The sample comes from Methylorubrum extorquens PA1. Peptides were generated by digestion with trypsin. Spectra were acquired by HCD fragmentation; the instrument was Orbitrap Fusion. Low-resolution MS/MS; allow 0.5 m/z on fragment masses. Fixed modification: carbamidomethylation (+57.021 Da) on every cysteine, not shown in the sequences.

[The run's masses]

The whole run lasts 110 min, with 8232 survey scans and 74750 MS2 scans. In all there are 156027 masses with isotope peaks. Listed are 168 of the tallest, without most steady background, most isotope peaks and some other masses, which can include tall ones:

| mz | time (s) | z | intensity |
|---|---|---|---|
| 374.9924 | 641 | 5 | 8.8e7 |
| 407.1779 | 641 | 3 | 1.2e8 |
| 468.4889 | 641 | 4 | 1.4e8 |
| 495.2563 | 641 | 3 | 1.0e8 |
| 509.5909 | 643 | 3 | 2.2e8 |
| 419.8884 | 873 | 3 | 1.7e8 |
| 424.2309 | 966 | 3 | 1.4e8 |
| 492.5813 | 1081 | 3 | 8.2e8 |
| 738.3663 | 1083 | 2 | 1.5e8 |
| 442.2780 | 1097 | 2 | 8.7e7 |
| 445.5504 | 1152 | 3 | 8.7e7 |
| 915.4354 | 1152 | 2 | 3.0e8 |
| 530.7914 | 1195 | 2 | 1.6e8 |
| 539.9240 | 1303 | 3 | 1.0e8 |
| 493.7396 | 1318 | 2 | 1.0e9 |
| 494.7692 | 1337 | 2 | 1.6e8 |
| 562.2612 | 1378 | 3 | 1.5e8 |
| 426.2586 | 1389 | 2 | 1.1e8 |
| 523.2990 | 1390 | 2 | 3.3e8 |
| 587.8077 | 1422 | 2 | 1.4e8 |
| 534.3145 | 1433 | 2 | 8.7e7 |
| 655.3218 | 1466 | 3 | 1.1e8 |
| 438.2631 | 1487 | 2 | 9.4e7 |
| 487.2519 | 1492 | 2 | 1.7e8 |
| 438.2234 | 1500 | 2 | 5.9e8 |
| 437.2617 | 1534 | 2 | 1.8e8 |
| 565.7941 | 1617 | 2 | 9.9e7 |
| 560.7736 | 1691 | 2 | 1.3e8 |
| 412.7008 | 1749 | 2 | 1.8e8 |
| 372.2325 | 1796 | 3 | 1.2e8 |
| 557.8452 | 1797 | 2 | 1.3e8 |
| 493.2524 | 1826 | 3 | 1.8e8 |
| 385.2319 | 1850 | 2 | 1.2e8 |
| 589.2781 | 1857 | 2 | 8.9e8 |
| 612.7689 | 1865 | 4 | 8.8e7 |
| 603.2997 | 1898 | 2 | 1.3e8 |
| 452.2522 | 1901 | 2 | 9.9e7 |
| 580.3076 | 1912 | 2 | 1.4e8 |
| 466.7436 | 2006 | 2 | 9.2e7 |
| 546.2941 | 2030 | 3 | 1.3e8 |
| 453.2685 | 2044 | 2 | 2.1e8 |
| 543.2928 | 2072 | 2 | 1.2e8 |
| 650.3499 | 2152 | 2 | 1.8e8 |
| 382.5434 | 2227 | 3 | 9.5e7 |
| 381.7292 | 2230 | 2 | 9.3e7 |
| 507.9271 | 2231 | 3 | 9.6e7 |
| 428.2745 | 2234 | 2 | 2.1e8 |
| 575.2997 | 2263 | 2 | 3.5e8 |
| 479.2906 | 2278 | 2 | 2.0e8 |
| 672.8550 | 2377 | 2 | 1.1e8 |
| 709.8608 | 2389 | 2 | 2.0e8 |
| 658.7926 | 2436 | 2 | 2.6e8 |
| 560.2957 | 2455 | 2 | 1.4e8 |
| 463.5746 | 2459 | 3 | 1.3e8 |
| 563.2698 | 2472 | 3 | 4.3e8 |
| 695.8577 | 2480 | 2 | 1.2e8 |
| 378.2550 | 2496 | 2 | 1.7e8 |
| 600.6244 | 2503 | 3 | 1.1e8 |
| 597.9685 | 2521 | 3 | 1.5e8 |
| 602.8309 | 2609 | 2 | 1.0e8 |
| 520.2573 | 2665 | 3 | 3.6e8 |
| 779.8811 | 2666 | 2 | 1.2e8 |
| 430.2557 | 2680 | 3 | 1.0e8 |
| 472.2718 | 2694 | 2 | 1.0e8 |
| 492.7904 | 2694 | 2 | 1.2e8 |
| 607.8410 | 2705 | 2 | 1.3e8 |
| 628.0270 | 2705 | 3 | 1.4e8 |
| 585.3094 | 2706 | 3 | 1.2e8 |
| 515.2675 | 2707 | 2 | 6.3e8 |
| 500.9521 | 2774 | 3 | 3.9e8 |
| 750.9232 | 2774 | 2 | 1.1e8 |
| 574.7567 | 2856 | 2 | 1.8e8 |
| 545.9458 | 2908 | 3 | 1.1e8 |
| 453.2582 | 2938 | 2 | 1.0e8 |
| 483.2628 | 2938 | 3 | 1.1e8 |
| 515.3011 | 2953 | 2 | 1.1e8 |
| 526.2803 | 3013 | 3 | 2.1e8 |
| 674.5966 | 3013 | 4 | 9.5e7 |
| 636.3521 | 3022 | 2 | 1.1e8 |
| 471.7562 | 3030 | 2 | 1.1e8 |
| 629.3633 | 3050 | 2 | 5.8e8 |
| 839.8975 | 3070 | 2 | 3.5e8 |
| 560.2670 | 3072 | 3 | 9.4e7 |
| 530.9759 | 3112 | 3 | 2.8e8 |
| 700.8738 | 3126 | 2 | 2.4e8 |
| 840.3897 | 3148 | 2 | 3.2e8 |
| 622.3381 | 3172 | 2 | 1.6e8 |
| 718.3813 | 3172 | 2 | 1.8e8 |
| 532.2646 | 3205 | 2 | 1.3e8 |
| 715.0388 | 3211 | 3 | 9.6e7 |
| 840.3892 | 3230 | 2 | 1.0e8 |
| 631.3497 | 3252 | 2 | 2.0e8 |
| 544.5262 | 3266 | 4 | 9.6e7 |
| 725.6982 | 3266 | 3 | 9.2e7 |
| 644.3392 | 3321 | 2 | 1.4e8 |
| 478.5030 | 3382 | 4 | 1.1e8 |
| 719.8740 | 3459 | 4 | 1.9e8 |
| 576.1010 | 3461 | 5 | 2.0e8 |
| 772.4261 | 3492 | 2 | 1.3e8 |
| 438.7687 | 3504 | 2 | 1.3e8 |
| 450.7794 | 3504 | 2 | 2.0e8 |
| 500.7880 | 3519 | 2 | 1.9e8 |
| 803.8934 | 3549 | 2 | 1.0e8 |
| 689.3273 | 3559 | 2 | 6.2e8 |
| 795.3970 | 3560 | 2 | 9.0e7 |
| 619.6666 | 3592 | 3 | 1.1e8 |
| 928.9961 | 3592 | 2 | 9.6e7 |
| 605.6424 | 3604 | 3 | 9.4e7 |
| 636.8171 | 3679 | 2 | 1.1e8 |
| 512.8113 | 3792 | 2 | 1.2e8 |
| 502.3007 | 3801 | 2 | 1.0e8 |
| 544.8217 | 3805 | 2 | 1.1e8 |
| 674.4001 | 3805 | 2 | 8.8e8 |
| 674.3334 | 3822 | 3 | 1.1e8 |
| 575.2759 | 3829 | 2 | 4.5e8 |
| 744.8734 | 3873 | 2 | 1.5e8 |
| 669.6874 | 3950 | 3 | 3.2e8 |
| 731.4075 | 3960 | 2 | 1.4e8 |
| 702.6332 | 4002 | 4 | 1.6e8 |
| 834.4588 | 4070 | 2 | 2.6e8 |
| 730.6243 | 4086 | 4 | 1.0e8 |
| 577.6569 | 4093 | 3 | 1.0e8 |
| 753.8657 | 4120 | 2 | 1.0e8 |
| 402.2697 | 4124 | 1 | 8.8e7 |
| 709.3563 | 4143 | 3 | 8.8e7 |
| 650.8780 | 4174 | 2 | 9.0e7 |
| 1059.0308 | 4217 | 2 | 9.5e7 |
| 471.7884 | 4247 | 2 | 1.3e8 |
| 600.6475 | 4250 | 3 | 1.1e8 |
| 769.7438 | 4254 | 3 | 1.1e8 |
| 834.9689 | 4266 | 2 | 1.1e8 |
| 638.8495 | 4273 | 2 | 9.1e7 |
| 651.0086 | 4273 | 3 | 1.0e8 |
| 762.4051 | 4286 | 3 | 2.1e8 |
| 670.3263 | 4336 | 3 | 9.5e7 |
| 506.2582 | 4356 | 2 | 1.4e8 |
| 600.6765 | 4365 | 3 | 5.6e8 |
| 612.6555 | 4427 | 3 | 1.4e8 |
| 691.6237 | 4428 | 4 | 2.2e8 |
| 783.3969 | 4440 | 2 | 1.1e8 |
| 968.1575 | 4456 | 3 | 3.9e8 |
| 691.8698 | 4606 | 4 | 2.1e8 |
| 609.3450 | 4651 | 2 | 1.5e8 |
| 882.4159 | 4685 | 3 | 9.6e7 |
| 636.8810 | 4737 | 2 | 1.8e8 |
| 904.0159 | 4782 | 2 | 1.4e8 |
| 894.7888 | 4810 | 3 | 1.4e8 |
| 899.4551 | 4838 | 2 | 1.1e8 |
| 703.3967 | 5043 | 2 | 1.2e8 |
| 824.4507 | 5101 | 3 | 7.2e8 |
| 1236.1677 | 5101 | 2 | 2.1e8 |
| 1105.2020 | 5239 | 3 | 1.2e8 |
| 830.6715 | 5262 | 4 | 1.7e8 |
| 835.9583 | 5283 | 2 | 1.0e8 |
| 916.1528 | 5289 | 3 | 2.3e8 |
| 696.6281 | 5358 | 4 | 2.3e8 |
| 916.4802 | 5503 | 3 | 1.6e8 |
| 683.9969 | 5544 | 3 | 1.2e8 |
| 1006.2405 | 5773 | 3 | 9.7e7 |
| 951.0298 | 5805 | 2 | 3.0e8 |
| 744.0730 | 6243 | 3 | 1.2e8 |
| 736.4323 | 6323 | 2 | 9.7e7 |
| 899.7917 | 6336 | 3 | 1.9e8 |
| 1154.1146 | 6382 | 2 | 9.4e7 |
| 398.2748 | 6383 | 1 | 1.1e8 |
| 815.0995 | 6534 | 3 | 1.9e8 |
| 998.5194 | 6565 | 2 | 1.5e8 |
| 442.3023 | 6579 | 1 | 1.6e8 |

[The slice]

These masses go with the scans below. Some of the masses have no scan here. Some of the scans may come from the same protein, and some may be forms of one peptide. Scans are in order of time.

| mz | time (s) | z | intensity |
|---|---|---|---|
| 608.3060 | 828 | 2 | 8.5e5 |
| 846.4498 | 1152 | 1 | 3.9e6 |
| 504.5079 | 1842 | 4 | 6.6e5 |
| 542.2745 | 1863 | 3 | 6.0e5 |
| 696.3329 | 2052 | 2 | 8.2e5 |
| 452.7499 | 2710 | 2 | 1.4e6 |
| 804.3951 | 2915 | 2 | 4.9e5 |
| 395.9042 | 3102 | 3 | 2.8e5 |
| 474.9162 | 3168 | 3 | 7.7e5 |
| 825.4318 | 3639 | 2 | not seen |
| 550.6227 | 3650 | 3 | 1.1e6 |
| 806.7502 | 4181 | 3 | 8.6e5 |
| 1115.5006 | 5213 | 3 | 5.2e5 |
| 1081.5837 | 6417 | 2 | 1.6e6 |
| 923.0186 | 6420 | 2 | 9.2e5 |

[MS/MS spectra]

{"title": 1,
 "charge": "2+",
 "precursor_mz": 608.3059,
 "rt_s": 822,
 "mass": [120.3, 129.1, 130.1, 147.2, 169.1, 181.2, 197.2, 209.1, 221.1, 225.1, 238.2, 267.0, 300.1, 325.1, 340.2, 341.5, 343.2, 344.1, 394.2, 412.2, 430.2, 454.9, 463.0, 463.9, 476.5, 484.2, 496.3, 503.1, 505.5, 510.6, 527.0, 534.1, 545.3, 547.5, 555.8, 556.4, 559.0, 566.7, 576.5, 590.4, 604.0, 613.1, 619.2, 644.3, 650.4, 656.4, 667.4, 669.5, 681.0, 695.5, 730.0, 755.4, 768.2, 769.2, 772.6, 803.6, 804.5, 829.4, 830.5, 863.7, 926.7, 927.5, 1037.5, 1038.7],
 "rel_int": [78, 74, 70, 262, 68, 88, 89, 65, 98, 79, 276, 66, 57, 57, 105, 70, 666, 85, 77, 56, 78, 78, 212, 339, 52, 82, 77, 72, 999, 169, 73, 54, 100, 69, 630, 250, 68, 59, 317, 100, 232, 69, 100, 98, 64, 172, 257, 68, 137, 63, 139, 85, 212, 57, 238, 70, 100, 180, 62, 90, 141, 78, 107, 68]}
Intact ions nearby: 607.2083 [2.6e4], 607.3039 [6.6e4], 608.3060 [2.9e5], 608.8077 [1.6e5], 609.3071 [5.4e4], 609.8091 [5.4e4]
Peak identities: none
Proposed sequence: no peptide assigned

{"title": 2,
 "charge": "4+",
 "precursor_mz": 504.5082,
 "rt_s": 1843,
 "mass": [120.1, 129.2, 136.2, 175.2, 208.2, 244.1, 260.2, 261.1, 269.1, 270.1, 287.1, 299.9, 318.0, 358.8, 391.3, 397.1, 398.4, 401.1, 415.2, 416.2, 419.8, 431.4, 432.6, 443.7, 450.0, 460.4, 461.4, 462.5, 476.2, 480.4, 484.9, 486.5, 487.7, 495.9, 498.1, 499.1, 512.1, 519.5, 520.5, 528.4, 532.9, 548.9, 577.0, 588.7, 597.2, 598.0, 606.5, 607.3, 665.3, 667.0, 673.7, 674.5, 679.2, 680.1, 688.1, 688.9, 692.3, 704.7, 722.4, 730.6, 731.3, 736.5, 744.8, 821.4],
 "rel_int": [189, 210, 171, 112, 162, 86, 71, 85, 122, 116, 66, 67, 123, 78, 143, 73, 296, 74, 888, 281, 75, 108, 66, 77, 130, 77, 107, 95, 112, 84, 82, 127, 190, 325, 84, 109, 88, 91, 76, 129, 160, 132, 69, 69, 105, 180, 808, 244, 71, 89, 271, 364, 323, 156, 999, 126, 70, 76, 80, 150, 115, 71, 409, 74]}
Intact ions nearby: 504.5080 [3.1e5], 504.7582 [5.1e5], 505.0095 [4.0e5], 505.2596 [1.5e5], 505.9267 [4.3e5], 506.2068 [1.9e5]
Peak identities:
261.1  y2
415.2  y4
208.2  y4^2+
528.4  y5
460.4  y8^2+
391.3  b3
260.2  b4^2+
484.9  b9^2+
548.9  b10^2+
606.5  b11^2+
688.1  b12^2+
744.8  b13^2+
129.2  y1-H2O
120.1  Imm-F
136.2  Imm-Y
416.2  y4 13C
Proposed sequence: FSRQPGTGHQDYILPGNK, 99%
From: UPF0229 protein TK0001_3869 (TK0001_3869, A0A2N9ASX9, Methylorubrum extorquens)

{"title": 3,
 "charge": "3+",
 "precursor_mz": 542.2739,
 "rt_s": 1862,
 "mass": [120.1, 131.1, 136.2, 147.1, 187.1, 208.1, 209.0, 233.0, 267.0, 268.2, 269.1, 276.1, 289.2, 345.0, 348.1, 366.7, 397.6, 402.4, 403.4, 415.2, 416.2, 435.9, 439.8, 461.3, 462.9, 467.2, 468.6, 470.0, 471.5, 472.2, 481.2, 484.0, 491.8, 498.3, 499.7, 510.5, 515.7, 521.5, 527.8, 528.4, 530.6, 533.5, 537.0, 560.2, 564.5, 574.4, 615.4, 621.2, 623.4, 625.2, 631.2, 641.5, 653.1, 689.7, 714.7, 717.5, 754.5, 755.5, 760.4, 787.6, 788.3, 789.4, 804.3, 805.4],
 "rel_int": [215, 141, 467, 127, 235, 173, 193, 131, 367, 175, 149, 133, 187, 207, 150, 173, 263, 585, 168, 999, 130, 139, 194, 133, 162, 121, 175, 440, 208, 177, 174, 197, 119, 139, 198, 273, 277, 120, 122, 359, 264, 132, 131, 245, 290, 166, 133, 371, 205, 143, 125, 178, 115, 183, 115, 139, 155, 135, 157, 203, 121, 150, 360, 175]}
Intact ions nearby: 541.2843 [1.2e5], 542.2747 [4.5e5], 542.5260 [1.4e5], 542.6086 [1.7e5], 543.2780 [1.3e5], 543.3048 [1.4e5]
Peak identities:
147.1  y1
415.2  y4
528.4  y5
641.5  y6
804.3  y7
621.2  y11^2+
560.2  b6-H2O
208.1  b2-H2O or y4^2+
402.4  b8-H2O^2+ or y7^2+
136.2  Imm-Y
416.2  y4 13C
805.4  y7 13C
Proposed sequence: QPGTGHQDYILPGNK, 99%
From: UPF0229 protein TK0001_3869 (TK0001_3869, A0A2N9ASX9, Methylorubrum extorquens)

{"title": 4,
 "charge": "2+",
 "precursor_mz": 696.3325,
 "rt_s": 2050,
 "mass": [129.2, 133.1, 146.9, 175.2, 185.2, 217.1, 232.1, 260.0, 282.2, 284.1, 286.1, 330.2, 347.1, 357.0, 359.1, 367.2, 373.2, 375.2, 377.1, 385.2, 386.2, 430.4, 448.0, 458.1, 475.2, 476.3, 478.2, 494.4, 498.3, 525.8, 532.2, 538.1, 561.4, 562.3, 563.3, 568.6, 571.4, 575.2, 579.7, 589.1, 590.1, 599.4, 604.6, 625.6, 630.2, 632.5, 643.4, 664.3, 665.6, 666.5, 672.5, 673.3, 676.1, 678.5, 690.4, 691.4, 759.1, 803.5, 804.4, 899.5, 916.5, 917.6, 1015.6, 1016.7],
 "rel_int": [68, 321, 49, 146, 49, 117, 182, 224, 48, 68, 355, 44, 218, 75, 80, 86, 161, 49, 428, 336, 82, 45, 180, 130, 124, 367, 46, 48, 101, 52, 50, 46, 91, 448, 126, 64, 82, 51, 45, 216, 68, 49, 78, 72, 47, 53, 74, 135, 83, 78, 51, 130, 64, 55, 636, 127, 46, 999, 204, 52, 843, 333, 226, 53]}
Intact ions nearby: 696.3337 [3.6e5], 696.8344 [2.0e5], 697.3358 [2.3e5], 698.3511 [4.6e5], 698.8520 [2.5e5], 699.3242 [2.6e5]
Peak identities:
175.2  y1
347.1  y3
475.2  y4
562.3  y5
690.4  y6
803.5  y7
916.5  y8
1015.6  y9
217.1  b2
377.1  b3
476.3  b4
330.2  y3-NH3
672.5  y6-H2O
673.3  y6-NH3
359.1  b3-H2O
458.1  b4-H2O
571.4  b5-H2O
561.4  a5
563.3  y5 13C
691.4  y6 13C
804.4  y7 13C
1016.7  y9 13C
Proposed sequence: TDCVIIQSQGDR, 99%
From: Invasion associated locus B family protein (KEC54_16965, A0AAX3WC45, Methylorubrum extorquens)

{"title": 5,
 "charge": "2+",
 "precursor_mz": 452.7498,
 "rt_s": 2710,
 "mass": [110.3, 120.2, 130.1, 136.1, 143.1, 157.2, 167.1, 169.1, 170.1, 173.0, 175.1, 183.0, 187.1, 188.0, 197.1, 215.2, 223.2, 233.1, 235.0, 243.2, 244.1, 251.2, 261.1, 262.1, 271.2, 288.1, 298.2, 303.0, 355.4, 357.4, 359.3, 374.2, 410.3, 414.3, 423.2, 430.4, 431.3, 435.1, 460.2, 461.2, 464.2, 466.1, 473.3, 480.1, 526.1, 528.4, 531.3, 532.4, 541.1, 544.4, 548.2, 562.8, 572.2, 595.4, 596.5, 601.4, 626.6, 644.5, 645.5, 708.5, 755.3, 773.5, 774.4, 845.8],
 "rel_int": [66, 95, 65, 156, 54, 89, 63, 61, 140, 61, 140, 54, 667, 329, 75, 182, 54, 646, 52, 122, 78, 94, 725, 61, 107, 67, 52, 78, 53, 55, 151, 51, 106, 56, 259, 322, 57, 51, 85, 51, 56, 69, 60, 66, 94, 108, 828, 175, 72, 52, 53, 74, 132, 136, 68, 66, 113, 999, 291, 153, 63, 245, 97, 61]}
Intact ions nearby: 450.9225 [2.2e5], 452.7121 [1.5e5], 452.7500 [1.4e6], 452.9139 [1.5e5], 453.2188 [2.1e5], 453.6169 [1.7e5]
Peak identities:
175.1  y1
288.1  y2
359.3  y3
430.4  y4
531.3  y5
644.5  y6
773.5  y7
261.1  b2
374.2  b3
157.2  y1-H2O
271.2  y2-NH3
243.2  b2-H2O
233.1  a2
431.3  y4 13C
532.4  y5 13C
645.5  y6 13C
774.4  y7 13C
Proposed sequence: MELTAAIR, 99%
From: Ribonuclease H (rnhA, A9W185, Methylorubrum extorquens)

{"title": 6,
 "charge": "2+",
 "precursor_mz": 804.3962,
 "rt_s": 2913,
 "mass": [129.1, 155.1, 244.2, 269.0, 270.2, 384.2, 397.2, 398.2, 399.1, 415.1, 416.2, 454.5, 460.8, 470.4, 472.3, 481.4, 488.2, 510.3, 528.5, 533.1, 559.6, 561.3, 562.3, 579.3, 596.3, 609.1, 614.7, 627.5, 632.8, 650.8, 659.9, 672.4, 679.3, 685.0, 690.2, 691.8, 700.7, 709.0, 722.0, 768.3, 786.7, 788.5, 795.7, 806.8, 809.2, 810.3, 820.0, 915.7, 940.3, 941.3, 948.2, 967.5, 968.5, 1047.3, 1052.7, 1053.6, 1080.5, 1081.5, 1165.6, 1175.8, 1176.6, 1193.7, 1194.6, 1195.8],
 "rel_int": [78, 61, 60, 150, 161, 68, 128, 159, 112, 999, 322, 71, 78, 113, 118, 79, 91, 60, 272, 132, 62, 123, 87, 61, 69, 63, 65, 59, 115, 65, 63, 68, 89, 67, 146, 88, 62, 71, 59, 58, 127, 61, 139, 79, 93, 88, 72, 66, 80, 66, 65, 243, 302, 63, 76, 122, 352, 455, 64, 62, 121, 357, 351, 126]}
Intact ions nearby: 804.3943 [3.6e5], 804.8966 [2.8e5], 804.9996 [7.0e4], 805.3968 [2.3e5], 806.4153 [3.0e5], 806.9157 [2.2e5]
Peak identities:
415.1  y4
528.5  y5
700.7  y13^2+
561.3  b6
967.5  b9
1080.5  b10
1193.7  b11
129.1  y1-H2O
244.2  y2-NH3
397.2  y4-H2O
398.2  y4-NH3
510.3  y5-H2O
672.4  b7-NH3
1175.8  b11-H2O
1176.6  b11-NH3
1165.6  a11
795.7  precursor-H2O^2+
416.2  y4 13C
Proposed sequence: (pyro)-QPGTGHQDYILPGNK, 90%
From: UPF0229 protein TK0001_3869 (TK0001_3869, A0A2N9ASX9, Methylorubrum extorquens)

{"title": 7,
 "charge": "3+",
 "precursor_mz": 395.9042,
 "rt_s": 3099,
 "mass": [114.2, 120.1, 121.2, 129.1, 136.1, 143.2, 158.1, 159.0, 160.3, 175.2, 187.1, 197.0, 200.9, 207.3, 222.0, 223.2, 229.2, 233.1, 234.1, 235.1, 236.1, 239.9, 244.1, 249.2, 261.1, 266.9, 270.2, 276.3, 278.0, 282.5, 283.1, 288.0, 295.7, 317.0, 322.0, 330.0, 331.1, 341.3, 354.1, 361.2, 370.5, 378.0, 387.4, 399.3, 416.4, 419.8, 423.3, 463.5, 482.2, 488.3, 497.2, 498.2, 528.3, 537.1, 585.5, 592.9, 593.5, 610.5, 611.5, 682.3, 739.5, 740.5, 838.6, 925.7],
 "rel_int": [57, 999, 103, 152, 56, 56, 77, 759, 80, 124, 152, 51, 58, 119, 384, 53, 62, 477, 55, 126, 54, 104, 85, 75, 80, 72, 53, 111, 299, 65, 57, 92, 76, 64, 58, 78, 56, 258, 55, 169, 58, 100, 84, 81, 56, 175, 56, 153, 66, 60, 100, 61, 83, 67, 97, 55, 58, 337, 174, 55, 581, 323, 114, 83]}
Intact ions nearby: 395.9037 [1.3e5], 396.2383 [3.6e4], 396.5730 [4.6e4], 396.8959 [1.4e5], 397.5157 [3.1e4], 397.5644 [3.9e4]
Peak identities:
341.3  y3
610.5  y5
739.5  y6
370.5  y6^2+
838.6  y7
419.8  y7^2+
925.7  y8
463.5  y8^2+
261.1  b2
423.3  b7^2+
129.1  y1-H2O
233.1  a2
120.1  Imm-F
611.5  y5 13C
740.5  y6 13C
Proposed sequence: LFSVELRPPK, 99%
From: Invasion associated locus B family protein (KEC54_16965, A0AAX3WC45, Methylorubrum extorquens)

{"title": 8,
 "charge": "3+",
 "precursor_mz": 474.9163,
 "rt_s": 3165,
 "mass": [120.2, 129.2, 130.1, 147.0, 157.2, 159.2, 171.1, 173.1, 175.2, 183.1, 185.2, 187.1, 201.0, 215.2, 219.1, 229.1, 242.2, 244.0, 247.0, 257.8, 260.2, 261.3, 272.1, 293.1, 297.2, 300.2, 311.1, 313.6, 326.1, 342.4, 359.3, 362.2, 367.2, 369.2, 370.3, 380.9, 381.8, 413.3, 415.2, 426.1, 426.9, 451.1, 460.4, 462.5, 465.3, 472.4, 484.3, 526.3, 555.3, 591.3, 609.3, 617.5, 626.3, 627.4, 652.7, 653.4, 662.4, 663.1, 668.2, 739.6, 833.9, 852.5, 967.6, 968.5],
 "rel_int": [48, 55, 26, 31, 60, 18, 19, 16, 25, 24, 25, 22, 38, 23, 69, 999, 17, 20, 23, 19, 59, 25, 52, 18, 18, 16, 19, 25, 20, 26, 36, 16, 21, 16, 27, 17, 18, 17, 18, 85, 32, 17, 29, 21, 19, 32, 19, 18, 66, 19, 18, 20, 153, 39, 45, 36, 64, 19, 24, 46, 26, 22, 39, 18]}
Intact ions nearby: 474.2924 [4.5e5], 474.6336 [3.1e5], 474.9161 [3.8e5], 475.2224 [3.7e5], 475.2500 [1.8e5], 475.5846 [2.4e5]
Peak identities:
175.2  y1
185.2  y3^2+
426.1  y4
555.3  y5
626.3  y6
739.6  y7
370.3  y7^2+
852.5  y8
967.6  y9
662.4  y13^2+
272.1  b3
215.2  y2-NH3
129.2  a2
229.1  b5^2+ or b7^3+
627.4  y6 13C
968.5  y9 13C
Proposed sequence: VGDAIDLLAEGHGR, 99%
From: DUF218 domain-containing protein (TK0001_2916, A0A2N9AQB0, Methylorubrum extorquens)

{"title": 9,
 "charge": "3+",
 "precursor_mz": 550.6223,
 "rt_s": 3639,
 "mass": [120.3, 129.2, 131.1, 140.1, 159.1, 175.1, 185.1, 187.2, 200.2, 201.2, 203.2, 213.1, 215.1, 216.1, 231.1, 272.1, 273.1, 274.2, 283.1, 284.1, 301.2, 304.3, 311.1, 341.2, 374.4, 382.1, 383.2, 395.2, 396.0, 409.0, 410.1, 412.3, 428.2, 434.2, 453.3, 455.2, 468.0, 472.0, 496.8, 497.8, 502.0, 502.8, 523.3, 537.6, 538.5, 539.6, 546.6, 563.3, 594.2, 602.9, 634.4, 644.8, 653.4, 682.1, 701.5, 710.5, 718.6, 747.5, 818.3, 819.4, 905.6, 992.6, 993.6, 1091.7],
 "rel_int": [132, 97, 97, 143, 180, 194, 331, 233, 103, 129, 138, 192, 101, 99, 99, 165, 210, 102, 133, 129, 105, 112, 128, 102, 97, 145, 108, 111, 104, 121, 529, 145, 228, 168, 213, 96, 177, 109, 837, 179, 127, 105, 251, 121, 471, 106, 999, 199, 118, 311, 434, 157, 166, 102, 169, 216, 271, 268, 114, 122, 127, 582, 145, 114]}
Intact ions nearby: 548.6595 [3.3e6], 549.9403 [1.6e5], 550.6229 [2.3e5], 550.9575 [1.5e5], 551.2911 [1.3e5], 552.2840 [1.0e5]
Peak identities:
175.1  y1
434.2  y3
563.3  y4
634.4  y5
747.5  y6
374.4  y6^2+
410.1  y7^2+
905.6  y8
453.3  y8^2+
992.6  y9
496.8  y9^2+
1091.7  y10
546.6  y10^2+
602.9  y11^2+
653.4  y12^2+
682.1  y13^2+
455.2  y13^3+
710.5  y14^2+
231.1  b2
213.1  b2-H2O
428.2  b5-H2O
203.2  a2
993.6  y9 13C
Proposed sequence: ETGGTLVSSALAEMKR, 99%
From: UPF0229 protein TK0001_3869 (TK0001_3869, A0A2N9ASX9, Methylorubrum extorquens)

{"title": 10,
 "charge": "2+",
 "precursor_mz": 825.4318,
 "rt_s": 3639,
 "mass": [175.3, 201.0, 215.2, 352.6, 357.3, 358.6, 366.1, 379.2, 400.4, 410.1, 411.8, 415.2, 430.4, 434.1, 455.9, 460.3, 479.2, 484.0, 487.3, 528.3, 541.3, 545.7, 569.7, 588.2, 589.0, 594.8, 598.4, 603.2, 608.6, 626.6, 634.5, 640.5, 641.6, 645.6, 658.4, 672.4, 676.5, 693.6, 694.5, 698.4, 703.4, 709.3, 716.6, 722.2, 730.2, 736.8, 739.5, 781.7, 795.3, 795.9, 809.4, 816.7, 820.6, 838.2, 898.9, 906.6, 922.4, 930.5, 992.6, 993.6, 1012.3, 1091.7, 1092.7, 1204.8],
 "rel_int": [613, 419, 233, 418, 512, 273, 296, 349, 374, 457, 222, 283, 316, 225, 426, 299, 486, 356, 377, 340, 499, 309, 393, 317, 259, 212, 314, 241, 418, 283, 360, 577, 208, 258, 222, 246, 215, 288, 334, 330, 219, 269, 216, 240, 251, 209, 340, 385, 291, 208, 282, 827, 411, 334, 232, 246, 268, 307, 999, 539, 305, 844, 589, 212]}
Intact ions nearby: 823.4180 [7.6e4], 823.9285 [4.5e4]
The same neutral mass as scan 9, in a different charge state and at about the same time. Recurring here: that scan's y1, y3, y5, y9, y10 and y11^2+.
Peak identities:
175.3  y1
434.1  y3
634.5  y5
992.6  y9
1091.7  y10
1204.8  y11
603.2  y11^2+
658.4  b7
541.3  b6-H2O
640.5  b7-H2O
816.7  precursor-H2O^2+
641.6  b7-H2O 13C
993.6  y9 13C
1092.7  y10 13C
Proposed sequence: ETGGTLVSSALAEMKR, 90%
From: UPF0229 protein TK0001_3869 (TK0001_3869, A0A2N9ASX9, Methylorubrum extorquens)

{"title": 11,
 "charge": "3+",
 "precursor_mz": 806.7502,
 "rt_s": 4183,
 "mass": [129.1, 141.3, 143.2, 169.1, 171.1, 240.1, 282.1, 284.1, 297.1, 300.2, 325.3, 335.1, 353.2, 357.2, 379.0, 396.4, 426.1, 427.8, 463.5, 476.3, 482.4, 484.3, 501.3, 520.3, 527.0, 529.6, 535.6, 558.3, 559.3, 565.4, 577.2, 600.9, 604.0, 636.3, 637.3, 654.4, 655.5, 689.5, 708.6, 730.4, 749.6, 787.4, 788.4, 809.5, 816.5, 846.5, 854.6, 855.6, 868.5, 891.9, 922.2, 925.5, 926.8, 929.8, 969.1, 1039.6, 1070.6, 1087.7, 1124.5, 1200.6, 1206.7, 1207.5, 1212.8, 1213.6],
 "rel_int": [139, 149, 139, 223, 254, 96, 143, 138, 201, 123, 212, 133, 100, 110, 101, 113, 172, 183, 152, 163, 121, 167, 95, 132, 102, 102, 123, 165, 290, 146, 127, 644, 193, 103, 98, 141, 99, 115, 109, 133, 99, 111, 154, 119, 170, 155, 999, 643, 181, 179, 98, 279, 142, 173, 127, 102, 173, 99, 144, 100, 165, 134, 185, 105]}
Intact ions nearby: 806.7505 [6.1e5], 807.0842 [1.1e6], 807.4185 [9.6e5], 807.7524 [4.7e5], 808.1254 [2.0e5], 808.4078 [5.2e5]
Peak identities:
558.3  y5
854.6  y8
427.8  y8^2+
925.5  y9
463.5  y9^2+
1206.7  y12
604.0  y12^2+
816.5  y17^2+
577.2  b6
787.4  b8
1070.6  b11
1212.8  b13
171.1  b2-H2O
357.2  b4-H2O
559.3  b6-H2O
855.6  y8 13C
Proposed sequence: TSGEAMPLPADAAPALAPAQPVQSK, 90%
From: Ribonuclease H (rnhA, A9W185, Methylorubrum extorquens)

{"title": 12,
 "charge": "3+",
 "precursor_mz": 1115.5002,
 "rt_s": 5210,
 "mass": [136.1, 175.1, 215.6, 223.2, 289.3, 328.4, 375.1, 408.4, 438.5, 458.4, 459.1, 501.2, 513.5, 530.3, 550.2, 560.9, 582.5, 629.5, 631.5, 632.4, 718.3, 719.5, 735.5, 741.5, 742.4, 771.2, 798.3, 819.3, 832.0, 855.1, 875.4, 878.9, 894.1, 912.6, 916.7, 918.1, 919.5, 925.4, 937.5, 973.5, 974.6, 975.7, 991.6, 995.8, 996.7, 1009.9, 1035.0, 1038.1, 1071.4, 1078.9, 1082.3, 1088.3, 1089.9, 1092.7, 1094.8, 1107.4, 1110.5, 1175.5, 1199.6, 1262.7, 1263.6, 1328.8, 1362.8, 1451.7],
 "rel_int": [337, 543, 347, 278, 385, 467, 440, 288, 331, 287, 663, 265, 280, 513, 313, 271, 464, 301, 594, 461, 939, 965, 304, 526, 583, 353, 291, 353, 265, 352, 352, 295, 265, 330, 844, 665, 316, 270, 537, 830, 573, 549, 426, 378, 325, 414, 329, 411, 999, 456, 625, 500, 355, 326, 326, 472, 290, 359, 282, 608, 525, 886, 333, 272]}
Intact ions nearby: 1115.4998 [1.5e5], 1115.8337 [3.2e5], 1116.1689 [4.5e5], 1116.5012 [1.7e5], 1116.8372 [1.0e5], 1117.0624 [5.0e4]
Peak identities:
175.1  y1
530.3  y4
631.5  y5
718.3  y6
819.3  y7
973.5  y9
1088.3  y10
1175.5  y11
1262.7  y12
925.4  y18^2+
991.6  b8
513.5  y4-NH3
223.2  a2
136.1  Imm-Y
974.6  y9 13C
Proposed sequence: YSPDDWNIYAAQASDGDNVSSDGPTSTELLR, 90%
From: UPF0229 protein TK0001_3869 (TK0001_3869, A0A2N9ASX9, Methylorubrum extorquens)

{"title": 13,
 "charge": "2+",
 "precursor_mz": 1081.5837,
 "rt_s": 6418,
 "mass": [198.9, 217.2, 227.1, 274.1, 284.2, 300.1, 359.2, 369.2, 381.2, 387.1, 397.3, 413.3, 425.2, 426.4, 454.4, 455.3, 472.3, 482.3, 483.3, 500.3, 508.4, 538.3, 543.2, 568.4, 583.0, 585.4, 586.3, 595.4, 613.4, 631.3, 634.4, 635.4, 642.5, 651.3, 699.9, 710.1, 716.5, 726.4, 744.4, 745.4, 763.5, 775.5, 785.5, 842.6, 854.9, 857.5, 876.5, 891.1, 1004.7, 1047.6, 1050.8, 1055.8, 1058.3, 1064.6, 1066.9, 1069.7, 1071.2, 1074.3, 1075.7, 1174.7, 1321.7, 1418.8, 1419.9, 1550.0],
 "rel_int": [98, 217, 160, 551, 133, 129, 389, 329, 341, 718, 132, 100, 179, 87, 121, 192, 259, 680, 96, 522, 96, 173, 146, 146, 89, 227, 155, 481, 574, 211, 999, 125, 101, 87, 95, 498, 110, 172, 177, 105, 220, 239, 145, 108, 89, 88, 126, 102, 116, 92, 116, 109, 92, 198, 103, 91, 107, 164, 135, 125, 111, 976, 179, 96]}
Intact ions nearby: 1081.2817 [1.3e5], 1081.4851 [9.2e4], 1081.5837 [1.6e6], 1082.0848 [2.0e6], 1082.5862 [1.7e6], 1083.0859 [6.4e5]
Peak identities:
381.2  y3
634.4  y6
763.5  y7
876.5  y8
1004.7  y9
1174.7  y11
1321.7  y12
1418.8  y13
710.1  y13^2+
1550.0  y14
775.5  y14^2+
217.2  b2
274.1  b3
387.1  b4
500.3  b5
613.4  b6
744.4  b7
369.2  b4-H2O
482.3  b5-H2O
595.4  b6-H2O
726.4  b7-H2O
359.2  a4
472.3  a5
585.4  a6
716.5  a7
483.3  b5-H2O 13C
635.4  y6 13C
1419.9  y13 13C
Proposed sequence: SEGLILMPFGLQIEPGVSFK, 99%
From: Invasion associated locus B family protein (KEC54_16965, A0AAX3WC45, Methylorubrum extorquens)

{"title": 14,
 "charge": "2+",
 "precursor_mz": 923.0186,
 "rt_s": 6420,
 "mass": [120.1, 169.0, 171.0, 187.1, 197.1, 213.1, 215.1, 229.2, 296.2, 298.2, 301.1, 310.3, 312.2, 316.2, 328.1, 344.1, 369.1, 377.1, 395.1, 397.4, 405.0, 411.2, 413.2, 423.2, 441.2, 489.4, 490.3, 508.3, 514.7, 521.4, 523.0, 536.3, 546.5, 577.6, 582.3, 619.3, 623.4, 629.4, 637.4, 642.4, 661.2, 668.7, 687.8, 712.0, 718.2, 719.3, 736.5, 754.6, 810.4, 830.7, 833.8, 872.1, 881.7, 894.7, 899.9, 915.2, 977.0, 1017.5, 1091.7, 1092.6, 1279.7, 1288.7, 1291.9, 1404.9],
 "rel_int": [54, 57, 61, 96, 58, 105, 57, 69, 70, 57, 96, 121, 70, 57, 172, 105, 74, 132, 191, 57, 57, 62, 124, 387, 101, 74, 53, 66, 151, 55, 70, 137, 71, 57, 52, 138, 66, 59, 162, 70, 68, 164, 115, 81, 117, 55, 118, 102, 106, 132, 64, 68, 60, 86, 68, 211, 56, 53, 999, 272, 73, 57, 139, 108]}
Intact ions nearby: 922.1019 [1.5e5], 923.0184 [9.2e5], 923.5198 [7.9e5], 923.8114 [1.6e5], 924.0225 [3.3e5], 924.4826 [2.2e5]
Peak identities:
810.4  y8
1091.7  y11
546.5  y11^2+
1291.9  y13
1404.9  y14
328.1  b3
441.2  b4
754.6  b7
229.2  y2-NH3
310.3  b3-H2O
423.2  b4-H2O
536.3  b5-H2O
637.4  b6-H2O
736.5  b7-H2O
1017.5  b10-H2O
413.2  a4
120.1  Imm-F
Proposed sequence: EPTIITVPLAGFAAAFAR, 90%
From: Invasion associated locus B family protein (KEC54_16965, A0AAX3WC45, Methylorubrum extorquens)

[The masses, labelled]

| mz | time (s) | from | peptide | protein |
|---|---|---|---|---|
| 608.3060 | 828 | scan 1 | unknown | - |
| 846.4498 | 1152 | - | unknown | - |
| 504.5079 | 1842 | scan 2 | FSRQPGTGHQDYILPGNK | UPF0229 protein TK0001_3869 (A0A2N9ASX9) |
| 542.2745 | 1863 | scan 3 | QPGTGHQDYILPGNK | UPF0229 protein TK0001_3869 (A0A2N9ASX9) |
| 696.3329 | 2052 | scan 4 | TDCVIIQSQGDR | Invasion associated locus B family protein (A0AAX3WC45) |
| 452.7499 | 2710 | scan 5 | MELTAAIR | rnhA |
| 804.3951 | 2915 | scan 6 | (pyro)-QPGTGHQDYILPGNK | UPF0229 protein TK0001_3869 (A0A2N9ASX9) |
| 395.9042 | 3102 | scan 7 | LFSVELRPPK | Invasion associated locus B family protein (A0AAX3WC45) |
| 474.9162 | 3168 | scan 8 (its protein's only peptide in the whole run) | VGDAIDLLAEGHGR | DUF218 domain-containing protein (A0A2N9AQB0) (rests on one peptide) |
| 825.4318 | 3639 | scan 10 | ETGGTLVSSALAEMKR | UPF0229 protein TK0001_3869 (A0A2N9ASX9) |
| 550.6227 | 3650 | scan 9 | ETGGTLVSSALAEMKR | UPF0229 protein TK0001_3869 (A0A2N9ASX9) |
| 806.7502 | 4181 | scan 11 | TSGEAMPLPADAAPALAPAQPVQSK | rnhA |
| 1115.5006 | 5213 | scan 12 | YSPDDWNIYAAQASDGDNVSSDGPTSTELLR | UPF0229 protein TK0001_3869 (A0A2N9ASX9) |
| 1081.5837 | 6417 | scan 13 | SEGLILMPFGLQIEPGVSFK | Invasion associated locus B family protein (A0AAX3WC45) |
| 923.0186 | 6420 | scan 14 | EPTIITVPLAGFAAAFAR | Invasion associated locus B family protein (A0AAX3WC45) |

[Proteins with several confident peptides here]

- Scans 2, 3, 6, 9, 10 and 12: 4 peptides of UPF0229 protein TK0001_3869 (TK0001_3869, A0A2N9ASX9, Methylorubrum extorquens). These scans cover residues 63-80, 307-322 and 328-358 of its 434 residues.
- Scans 4, 7, 13 and 14: 4 peptides of Invasion associated locus B family protein (KEC54_16965, A0AAX3WC45, Methylorubrum extorquens). These scans cover residues 106-117, 123-132, 136-155 and 206-223 of its 229 residues.
- Scans 5 and 11: 2 peptides of Ribonuclease H (rnhA, A9W185, Methylorubrum extorquens). These scans cover residues 48-55 and 149-173 of its 228 residues.